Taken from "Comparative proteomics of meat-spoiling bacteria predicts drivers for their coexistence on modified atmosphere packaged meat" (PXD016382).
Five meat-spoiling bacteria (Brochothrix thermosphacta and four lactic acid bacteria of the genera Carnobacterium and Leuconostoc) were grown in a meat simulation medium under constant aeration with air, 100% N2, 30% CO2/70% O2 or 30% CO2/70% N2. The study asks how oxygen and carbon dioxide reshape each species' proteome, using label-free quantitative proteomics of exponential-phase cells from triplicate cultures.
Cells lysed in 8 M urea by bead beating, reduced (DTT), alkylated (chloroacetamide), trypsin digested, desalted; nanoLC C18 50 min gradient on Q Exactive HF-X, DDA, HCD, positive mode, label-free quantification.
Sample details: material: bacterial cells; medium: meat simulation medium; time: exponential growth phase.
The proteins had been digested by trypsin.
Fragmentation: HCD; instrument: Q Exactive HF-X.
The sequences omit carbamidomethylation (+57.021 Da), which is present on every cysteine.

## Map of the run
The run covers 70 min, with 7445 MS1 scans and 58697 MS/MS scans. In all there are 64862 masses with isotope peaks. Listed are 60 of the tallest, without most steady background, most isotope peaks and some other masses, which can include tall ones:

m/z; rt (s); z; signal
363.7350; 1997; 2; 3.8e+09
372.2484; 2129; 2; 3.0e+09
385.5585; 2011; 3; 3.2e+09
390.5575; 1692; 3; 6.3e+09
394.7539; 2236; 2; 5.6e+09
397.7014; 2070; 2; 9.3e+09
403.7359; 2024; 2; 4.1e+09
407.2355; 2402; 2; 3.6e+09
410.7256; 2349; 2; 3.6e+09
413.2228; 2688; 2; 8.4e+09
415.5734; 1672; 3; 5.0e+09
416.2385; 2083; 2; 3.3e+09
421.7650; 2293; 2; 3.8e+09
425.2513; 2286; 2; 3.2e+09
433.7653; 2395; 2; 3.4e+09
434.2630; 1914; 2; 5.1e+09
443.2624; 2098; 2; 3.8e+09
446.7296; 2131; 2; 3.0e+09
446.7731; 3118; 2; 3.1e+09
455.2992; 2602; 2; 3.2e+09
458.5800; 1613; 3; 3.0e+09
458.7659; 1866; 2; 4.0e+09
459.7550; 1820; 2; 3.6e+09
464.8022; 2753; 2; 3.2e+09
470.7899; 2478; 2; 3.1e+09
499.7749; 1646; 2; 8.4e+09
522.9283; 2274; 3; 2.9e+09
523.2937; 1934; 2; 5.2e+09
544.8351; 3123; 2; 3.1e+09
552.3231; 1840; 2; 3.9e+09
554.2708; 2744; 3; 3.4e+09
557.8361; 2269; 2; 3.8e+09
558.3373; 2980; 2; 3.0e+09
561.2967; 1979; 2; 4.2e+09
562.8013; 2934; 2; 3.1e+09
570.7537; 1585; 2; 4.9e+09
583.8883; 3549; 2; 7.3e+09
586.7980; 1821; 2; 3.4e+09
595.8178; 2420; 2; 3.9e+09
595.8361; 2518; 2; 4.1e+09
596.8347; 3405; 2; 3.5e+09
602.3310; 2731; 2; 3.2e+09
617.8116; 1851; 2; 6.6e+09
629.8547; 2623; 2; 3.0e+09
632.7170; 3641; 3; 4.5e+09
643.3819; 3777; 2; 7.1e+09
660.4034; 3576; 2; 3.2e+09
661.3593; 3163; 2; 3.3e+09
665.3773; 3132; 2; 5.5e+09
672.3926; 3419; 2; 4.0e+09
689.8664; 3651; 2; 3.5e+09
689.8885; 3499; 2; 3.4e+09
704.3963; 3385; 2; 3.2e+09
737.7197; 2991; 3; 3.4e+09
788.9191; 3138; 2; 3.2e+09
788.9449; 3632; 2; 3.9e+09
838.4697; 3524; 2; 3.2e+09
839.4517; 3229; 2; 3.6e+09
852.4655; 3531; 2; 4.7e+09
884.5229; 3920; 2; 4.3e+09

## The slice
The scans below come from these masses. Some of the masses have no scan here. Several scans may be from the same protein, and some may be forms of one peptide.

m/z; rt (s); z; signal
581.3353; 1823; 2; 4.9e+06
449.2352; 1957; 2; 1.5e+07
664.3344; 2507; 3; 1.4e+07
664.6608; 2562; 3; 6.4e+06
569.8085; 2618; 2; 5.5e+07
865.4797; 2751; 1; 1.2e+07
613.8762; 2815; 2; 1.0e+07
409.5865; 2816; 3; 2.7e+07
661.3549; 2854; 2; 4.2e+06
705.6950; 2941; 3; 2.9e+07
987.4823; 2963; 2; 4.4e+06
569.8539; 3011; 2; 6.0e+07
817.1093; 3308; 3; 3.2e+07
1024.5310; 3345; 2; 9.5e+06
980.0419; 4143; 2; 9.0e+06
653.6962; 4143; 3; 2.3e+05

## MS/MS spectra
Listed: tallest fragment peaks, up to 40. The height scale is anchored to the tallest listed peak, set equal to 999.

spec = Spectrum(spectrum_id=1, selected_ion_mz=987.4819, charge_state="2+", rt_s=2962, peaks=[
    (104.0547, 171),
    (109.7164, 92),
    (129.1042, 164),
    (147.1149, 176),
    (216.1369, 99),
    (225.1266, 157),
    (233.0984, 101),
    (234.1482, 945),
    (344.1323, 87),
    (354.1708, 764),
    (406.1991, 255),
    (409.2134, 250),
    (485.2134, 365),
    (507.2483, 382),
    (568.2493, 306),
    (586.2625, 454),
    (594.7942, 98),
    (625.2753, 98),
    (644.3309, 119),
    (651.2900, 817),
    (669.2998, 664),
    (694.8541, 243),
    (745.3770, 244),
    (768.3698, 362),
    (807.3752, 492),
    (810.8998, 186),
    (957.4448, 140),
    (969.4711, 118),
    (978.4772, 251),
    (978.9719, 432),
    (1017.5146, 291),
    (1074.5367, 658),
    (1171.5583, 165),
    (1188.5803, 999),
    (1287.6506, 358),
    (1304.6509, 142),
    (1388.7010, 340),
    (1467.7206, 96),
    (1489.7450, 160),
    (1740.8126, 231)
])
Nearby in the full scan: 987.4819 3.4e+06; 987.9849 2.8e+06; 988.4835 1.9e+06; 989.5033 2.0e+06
Fragment ions: y1 147.1149, y2 234.1482, y4 406.1991, y5 507.2483, y7 807.3752, y9 1017.5146, y10 1074.5367, y11 1188.5803, y11²⁺ 594.7942, y12 1287.6506, y12²⁺ 644.3309, y13 1388.7010, y13²⁺ 694.8541, y14 1489.7450, y14²⁺ 745.3770, y15²⁺ 810.8998, b2 225.1266, b3 354.1708, b4 485.2134, b5 586.2625, b9 957.4448, b12 1304.6509, b13 1467.7206, b16 1740.8126, y1-H2O 129.1042, y2-H2O 216.1369, y11-NH3 1171.5583, b5-H2O 568.2493, b6-H2O 669.2998, b7-H2O 768.3698, precursor-H2O²⁺ 978.4772, precursor-NH3²⁺ 978.9719, internal MT 233.0984, imm M 104.0547
Call: (pyro)-QIEMTTVNGPIHYTGDSK
Confidence: confident, 99%
From: Uncharacterized protein (CNY62_07170, A0A1D2LSZ7)

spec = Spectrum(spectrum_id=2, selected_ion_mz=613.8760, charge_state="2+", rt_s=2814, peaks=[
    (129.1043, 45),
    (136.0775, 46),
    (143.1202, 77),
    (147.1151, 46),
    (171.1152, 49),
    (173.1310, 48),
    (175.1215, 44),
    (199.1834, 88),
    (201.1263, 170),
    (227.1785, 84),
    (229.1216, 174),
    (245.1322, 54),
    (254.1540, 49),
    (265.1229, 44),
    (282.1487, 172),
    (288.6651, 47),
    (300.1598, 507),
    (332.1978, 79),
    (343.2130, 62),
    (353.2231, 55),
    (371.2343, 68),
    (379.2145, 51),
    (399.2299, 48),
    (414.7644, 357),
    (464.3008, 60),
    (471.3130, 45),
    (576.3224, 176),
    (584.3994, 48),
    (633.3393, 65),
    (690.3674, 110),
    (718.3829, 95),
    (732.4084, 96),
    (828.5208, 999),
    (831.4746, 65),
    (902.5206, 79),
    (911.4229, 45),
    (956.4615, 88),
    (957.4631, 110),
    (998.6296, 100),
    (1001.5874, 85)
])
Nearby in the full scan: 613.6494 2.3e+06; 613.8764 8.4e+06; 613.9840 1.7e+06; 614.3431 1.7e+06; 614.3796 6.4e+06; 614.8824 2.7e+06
Fragment ions: y1 175.1215, y3 343.2130, y4 471.3130, y5 584.3994, y7 828.5208, y7²⁺ 414.7644, y8²⁺ 464.3008, y9 998.6296, b2 229.1216, b3 300.1598, b4 399.2299, b3-H2O 282.1487, a2 201.1263, a4 371.2343, internal VA-CO 143.1202, internal VA 171.1152, internal PF 245.1322
Call: EVAVPFLKPAR
Confidence: confident, 99%
From: Uncharacterized protein (CNY62_07170, A0A1D2LSZ7)
Another precursor seems to contribute: IIVAVVASNVSR (2+), giving b2 227.1785, y6 633.3393, y7 732.4084, y9 902.5206, y10 1001.5874

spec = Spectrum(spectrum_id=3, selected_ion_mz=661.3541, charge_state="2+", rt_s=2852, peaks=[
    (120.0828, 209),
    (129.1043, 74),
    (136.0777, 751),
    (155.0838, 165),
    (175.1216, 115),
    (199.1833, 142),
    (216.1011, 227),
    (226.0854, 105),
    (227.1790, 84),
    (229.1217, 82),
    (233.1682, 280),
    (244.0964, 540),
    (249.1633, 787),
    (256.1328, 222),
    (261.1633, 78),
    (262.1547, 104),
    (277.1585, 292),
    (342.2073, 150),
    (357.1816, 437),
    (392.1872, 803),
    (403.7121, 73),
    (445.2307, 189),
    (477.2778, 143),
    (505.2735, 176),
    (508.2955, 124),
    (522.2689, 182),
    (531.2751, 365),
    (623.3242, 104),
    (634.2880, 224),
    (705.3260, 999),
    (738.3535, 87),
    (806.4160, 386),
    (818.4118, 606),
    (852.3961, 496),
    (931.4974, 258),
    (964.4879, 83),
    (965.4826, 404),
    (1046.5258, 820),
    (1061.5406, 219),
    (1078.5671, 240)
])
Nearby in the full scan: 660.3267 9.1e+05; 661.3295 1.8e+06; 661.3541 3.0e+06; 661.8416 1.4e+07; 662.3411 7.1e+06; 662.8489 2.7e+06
Fragment ions: y7 806.4160, y7²⁺ 403.7121, y9 964.4879, y10 1061.5406, y10²⁺ 531.2751, b2 261.1633, y1-H2O 129.1043, y8-H2O²⁺ 445.2307, y10-H2O²⁺ 522.2689, a2 233.1682, internal PGT 256.1328, imm F 120.0828
Call: FLPGTPFSAQEK
Confidence: fairly confident, 90%
From: ABC transporter permease (oppB, A0A1D2K328)
Another precursor seems to contribute: YLDLIANEESR (2+), giving y1 175.1216, y2 262.1547, b2 277.1585, b3 392.1872, b4 505.2735, y5 634.2880, y6 705.3260, y7 818.4118, y8 931.4974, y9 1046.5258

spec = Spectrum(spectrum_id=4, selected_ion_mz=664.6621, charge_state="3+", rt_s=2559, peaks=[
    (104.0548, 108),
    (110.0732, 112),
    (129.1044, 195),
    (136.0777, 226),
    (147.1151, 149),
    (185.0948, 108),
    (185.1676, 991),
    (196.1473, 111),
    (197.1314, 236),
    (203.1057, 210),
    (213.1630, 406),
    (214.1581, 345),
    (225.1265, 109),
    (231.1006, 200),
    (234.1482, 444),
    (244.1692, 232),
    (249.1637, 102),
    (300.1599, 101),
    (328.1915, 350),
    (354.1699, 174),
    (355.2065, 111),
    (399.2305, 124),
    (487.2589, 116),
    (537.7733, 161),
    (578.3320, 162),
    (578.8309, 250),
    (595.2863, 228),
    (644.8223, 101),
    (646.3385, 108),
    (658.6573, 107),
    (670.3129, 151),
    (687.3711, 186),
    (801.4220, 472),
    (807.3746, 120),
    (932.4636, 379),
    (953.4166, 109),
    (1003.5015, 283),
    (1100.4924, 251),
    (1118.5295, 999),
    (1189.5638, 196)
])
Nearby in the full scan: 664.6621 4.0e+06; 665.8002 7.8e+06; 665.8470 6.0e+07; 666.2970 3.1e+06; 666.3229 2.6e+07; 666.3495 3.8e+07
Relative to scan 1, this peptide measures about 18.02 Da heavier. Shared peaks include scan 1's y1, y2 and y7.
Fragment ions: y1 147.1151, y2 234.1482, y6 670.3129, y7 807.3746, y10²⁺ 537.7733, y11 1189.5638, y11²⁺ 595.2863, y12²⁺ 644.8223, y17²⁺ 932.4636, y1-H2O 129.1044, b2-NH3 225.1265, b3-NH3 354.1699, a2 214.1581, precursor-H2O³⁺ 658.6573, imm M 104.0548, imm H 110.0732, imm Y 136.0777
Call: QIEMTTVN(deam)GPIHYTGDSK
Confidence: fairly confident, 90%
From: Uncharacterized protein (CNY62_07170, A0A1D2LSZ7)

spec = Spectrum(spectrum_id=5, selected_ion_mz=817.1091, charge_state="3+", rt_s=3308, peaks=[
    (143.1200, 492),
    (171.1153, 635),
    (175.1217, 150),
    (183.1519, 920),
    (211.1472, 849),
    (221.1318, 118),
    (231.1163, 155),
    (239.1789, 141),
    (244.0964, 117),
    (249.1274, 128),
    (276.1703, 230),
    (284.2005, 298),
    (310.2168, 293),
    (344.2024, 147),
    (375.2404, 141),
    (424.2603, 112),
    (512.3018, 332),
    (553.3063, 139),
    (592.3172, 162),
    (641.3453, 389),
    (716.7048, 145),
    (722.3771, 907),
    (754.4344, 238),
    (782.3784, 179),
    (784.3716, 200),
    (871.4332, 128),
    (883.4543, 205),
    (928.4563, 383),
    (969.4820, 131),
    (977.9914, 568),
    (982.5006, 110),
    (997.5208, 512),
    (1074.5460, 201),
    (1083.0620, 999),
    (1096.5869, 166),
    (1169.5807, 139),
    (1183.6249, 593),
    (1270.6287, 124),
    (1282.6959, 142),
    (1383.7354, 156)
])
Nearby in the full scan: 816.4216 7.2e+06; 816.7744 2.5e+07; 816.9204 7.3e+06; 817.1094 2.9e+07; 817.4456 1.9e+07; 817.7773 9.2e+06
Fragment ions: y1 175.1217, y2 276.1703, y3 375.2404, y4 512.3018, y5 641.3453, y6 754.4344, y8 997.5208, y9 1096.5869, y10 1183.6249, y10²⁺ 592.3172, y11 1282.6959, y12 1383.7354, y15²⁺ 871.4332, y16²⁺ 928.4563, y17²⁺ 977.9914, y19²⁺ 1083.0620, y19³⁺ 722.3771, b2 171.1153, b3 284.2005, y17-NH3²⁺ 969.4820, y19-NH3²⁺ 1074.5460, a2 143.1200, internal IP-CO 183.1519, internal IP 211.1472, internal NE 244.0964, internal PIV 310.2168, internal PIVN 424.2603, internal PIVNE 553.3063
Call: GIIPIVNENDTVSVNEIEHVTR selected as M+1
Confidence: confident, 99%
From: Glutamate 5-kinase (proB, A0A1D2KX62)

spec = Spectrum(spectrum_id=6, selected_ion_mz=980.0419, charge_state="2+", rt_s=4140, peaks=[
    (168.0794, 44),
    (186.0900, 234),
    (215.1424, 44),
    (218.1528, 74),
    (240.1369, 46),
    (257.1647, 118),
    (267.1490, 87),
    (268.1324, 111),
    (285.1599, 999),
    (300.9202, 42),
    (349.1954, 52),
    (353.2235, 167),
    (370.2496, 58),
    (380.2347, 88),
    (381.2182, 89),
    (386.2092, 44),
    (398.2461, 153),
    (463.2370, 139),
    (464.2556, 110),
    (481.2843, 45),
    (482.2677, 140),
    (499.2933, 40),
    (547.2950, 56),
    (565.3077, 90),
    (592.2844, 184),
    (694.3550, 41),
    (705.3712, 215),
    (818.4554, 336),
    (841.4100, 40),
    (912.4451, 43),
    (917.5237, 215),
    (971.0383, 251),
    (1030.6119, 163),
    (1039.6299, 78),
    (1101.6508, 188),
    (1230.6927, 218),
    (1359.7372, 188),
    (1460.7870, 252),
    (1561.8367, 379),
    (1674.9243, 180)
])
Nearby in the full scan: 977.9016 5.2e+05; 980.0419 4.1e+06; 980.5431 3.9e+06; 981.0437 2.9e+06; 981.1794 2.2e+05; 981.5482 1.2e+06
Fragment ions: y2 218.1528, y3 349.1954, y4 463.2370, y5 592.2844, y6 705.3712, y7 818.4554, y8 917.5237, y9 1030.6119, y10 1101.6508, y11 1230.6927, y12 1359.7372, y13 1460.7870, y14 1561.8367, y15 1674.9243, b2 186.0900, b3 285.1599, b4 398.2461, b5 499.2933, b2-H2O 168.0794, b3-H2O 267.1490, b3-NH3 268.1324, b4-H2O 380.2347, b4-NH3 381.2182, b5-H2O 481.2843, b5-NH3 482.2677, b8-NH3 841.4100, b9-NH3 912.4451, a3 257.1647, a4 370.2496, precursor-H2O²⁺ 971.0383, internal IT 215.1424
Call: QGVITTEEALVLLENMAK
Confidence: confident, 99%
From: Uncharacterized protein (CNY62_07170, A0A1D2LSZ7)

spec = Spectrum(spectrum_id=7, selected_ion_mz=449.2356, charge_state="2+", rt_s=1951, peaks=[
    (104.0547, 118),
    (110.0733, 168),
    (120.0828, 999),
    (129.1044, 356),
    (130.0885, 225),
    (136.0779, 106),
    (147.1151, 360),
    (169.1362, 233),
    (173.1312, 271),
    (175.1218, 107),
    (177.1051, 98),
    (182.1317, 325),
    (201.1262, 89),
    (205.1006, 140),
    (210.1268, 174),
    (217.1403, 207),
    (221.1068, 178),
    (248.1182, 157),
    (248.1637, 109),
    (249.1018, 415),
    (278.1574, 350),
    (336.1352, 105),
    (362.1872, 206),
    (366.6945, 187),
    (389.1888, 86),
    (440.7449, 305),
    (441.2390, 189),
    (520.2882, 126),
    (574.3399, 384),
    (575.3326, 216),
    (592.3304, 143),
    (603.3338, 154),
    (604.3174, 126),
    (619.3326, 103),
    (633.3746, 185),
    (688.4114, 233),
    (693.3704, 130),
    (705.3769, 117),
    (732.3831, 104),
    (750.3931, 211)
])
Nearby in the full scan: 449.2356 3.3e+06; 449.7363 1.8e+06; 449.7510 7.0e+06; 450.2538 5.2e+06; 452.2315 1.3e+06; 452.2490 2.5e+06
Fragment ions: y1 147.1151, y2 248.1637, y7 693.3704, y8 750.3931, b2 205.1006, y1-H2O 129.1044, y1-NH3 130.0885, y8-H2O 732.3831, y8-H2O²⁺ 366.6945, a2 177.1051, a3 278.1574, internal GMVT 389.1888, imm M 104.0547, imm F 120.0828
Call: FGTGGMVTK
Confidence: leaning, 80%
Lower-ranked matches: something unlisted - doubtful, 20%
From: Glutamate 5-kinase (proB, A0A1D2KX62), if the peptide is right

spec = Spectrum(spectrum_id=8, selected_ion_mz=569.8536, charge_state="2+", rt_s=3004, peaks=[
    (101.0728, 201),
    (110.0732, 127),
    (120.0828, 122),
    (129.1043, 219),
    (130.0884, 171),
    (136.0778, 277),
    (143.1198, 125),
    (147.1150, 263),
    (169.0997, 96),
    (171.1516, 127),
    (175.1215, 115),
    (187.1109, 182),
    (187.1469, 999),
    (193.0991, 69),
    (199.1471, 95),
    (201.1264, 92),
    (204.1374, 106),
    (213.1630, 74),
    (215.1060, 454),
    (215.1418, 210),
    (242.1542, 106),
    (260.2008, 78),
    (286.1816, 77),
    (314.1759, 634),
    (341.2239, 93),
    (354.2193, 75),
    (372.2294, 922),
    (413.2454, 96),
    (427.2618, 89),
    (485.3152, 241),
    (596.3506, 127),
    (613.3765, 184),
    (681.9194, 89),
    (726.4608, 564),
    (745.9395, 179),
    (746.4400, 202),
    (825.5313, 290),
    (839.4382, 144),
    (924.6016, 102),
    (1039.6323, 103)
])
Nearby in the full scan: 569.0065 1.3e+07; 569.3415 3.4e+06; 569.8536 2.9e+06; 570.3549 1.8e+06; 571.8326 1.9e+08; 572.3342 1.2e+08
Fragment ions: y1 147.1150, y2 204.1374, y4 372.2294, y5 485.3152, y6 613.3765, y7 726.4608, y8 825.5313, y9 924.6016, y10 1039.6323, b2 215.1060, b3 314.1759, b4 413.2454, y1-H2O 129.1043, y1-NH3 130.0884, y4-H2O 354.2193, y6-NH3 596.3506, a2 187.1109, a3 286.1816, internal PA 169.0997, internal VV-CO 171.1516, internal VV 199.1471, internal VL 213.1630, internal LQ 242.1542, internal VLQ 341.2239, internal DVVL 427.2618, imm Q 101.0728
Call: VDVVLQLPAGK
Confidence: confident, 99%
From: Uncharacterized protein (CNY62_07170, A0A1D2LSZ7)

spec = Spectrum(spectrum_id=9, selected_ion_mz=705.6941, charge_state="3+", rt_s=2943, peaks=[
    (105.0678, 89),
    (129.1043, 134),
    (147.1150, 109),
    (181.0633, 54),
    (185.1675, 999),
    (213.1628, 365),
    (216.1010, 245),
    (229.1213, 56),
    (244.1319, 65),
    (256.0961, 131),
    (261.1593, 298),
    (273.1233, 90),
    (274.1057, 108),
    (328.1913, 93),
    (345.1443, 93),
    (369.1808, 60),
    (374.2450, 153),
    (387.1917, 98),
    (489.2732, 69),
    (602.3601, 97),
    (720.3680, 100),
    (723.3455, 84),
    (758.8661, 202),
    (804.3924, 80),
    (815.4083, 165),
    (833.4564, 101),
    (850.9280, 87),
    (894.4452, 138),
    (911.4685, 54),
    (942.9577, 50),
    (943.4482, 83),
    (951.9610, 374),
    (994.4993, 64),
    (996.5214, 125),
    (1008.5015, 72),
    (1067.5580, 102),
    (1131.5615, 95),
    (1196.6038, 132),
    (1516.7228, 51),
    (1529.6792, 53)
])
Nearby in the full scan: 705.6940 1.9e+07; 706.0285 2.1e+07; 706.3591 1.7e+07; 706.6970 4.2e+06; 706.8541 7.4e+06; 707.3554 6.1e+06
Fragment ions: none made
Call: unidentified

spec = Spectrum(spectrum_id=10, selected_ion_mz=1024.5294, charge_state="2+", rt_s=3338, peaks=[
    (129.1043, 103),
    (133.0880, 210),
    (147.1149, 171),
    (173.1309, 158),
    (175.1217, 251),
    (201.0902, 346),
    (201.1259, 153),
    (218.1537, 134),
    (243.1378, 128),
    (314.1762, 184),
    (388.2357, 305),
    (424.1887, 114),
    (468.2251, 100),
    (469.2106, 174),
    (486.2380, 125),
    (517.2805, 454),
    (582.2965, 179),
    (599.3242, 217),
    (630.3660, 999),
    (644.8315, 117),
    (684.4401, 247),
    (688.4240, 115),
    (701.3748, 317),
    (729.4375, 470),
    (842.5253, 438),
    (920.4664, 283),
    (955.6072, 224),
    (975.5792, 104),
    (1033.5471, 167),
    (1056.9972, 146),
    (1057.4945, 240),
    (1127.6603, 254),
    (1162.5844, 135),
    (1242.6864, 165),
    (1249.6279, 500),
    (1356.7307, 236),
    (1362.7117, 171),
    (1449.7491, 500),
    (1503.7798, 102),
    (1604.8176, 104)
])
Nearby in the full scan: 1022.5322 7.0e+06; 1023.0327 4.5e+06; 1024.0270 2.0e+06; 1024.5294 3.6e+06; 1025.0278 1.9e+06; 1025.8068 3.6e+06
Fragment ions: y1 147.1149, y2 218.1537, y8 920.4664, y9 1033.5471, y9²⁺ 517.2805, y10 1162.5844, y11 1249.6279, y12 1362.7117, y13 1449.7491, b2 201.1259, b5 486.2380, b6 599.3242, y1-H2O 129.1043, b5-H2O 468.2251, b5-NH3 469.2106, b6-NH3 582.2965, a2 173.1309
Call: SLNGNISISELSCNDLLAK
Confidence: fairly confident, 90%
From: Uncharacterized protein (CNY62_07170, A0A1D2LSZ7)
Another precursor seems to contribute: AEIETM(ox)NDGDILVLENVR (2+), giving y1 175.1217, b2 201.0902, b3 314.1762, y3 388.2357, y5 630.3660, y6 729.4375, y7 842.5253, y8 955.6072, y10 1127.6603, y11 1242.6864, y12 1356.7307, y14 1604.8176

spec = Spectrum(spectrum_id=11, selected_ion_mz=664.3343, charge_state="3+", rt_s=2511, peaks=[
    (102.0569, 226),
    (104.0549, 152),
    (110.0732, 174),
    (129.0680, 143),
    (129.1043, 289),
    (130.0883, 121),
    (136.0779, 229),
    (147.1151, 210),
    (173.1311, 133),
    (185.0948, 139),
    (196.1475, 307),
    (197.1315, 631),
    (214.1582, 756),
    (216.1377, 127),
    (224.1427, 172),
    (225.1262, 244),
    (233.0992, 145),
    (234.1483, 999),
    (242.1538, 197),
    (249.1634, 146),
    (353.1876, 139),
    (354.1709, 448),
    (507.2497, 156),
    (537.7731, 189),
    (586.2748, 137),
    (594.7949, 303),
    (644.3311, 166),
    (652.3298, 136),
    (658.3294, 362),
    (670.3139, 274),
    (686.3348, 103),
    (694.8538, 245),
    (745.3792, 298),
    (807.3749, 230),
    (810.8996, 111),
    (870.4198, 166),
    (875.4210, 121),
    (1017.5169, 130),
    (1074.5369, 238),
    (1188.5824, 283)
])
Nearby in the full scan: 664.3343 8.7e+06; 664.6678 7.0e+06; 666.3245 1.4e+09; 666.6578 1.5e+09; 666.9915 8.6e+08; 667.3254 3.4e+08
Against scan 4, the neutral mass is about 0.98 Da lighter. Shared peaks include scan 4's y1, y2, y6, y7 and y10²⁺. Shifted by that mass, divided by the ion's charge: scan 4's y11 to 1188.5824, y11²⁺ to 594.7949, y12²⁺ to 644.3311.
Fragment ions: y1 147.1151, y2 234.1483, y5 507.2497, y6 670.3139, y7 807.3749, y9 1017.5169, y10 1074.5369, y10²⁺ 537.7731, y11 1188.5824, y11²⁺ 594.7949, y12²⁺ 644.3311, y13²⁺ 694.8538, y14²⁺ 745.3792, y15²⁺ 810.8996, y16²⁺ 875.4210, b2 242.1538, y1-H2O 129.1043, y1-NH3 130.0883, y2-H2O 216.1377, y13-NH3²⁺ 686.3348, b2-H2O 224.1427, b2-NH3 225.1262, b3-H2O 353.1876, b3-NH3 354.1709, b16-H2O²⁺ 870.4198, a2 214.1582, precursor-H2O³⁺ 658.3294, internal MT 233.0992, imm E 102.0569, imm M 104.0549, imm H 110.0732, imm Y 136.0779
Call: QIEMTTVNGPIHYTGDSK
Confidence: confident, 99%
From: Uncharacterized protein (CNY62_07170, A0A1D2LSZ7)

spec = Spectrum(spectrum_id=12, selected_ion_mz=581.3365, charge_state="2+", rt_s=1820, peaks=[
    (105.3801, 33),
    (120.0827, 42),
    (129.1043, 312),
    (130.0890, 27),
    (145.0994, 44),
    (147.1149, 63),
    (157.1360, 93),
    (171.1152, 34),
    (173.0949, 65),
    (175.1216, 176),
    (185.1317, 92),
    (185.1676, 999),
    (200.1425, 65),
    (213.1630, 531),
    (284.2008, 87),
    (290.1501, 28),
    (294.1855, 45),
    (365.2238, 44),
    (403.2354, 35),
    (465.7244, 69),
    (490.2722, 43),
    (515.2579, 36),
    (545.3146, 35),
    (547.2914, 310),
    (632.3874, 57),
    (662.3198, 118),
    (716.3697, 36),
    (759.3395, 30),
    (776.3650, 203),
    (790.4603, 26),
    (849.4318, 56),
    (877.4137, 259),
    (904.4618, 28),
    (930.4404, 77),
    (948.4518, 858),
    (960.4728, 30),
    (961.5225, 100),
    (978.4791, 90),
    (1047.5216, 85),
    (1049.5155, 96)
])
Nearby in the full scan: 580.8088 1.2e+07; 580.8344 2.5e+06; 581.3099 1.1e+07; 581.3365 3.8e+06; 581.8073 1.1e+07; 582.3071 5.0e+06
Fragment ions: y1 147.1149, y2 294.1855, y3 365.2238, y6 632.3874, y8 790.4603, y10 961.5225, y11²⁺ 545.3146, b2 200.1425, y1-H2O 129.1043, y1-NH3 130.0890, imm F 120.0827
Call: AKGNSAPAVAFK selected as M+1
Confidence: fairly confident, 90%
From: ABC transporter permease (oppB, A0A1D2K328)

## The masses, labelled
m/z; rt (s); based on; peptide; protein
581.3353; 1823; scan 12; AKGNSAPAVAFK selected as M+1; oppB
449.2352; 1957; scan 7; FGTGGMVTK (uncertain); proB, if the peptide is right
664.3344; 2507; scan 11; QIEMTTVNGPIHYTGDSK; Uncharacterized protein (A0A1D2LSZ7)
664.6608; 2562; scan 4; QIEMTTVN(deam)GPIHYTGDSK; Uncharacterized protein (A0A1D2LSZ7)
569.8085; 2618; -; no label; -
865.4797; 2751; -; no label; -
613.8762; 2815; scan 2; EVAVPFLKPAR; Uncharacterized protein (A0A1D2LSZ7)
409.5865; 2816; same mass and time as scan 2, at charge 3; EVAVPFLKPAR; Uncharacterized protein (A0A1D2LSZ7)
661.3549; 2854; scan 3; FLPGTPFSAQEK; oppB
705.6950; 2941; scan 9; no label; -
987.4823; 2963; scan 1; (pyro)-QIEMTTVNGPIHYTGDSK; Uncharacterized protein (A0A1D2LSZ7)
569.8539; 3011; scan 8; VDVVLQLPAGK; Uncharacterized protein (A0A1D2LSZ7)
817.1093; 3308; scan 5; GIIPIVNENDTVSVNEIEHVTR selected as M+1; proB
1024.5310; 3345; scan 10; SLNGNISISELSCNDLLAK; Uncharacterized protein (A0A1D2LSZ7)
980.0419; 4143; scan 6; QGVITTEEALVLLENMAK; Uncharacterized protein (A0A1D2LSZ7)
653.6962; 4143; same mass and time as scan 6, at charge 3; QGVITTEEALVLLENMAK; Uncharacterized protein (A0A1D2LSZ7)

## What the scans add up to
- Scans 1, 2, 4, 6, 8, 10 and 11: 5 peptides of Uncharacterized protein (CNY62_07170, A0A1D2LSZ7). These scans cover residues 14-31, 112-122, 201-211, 219-237 and 271-288 of its 392 residues.
- Scans 3 and 12: 2 peptides of ABC transporter permease (oppB, A0A1D2K328). These scans cover residues 29-40 and 209-220 of its 309 residues.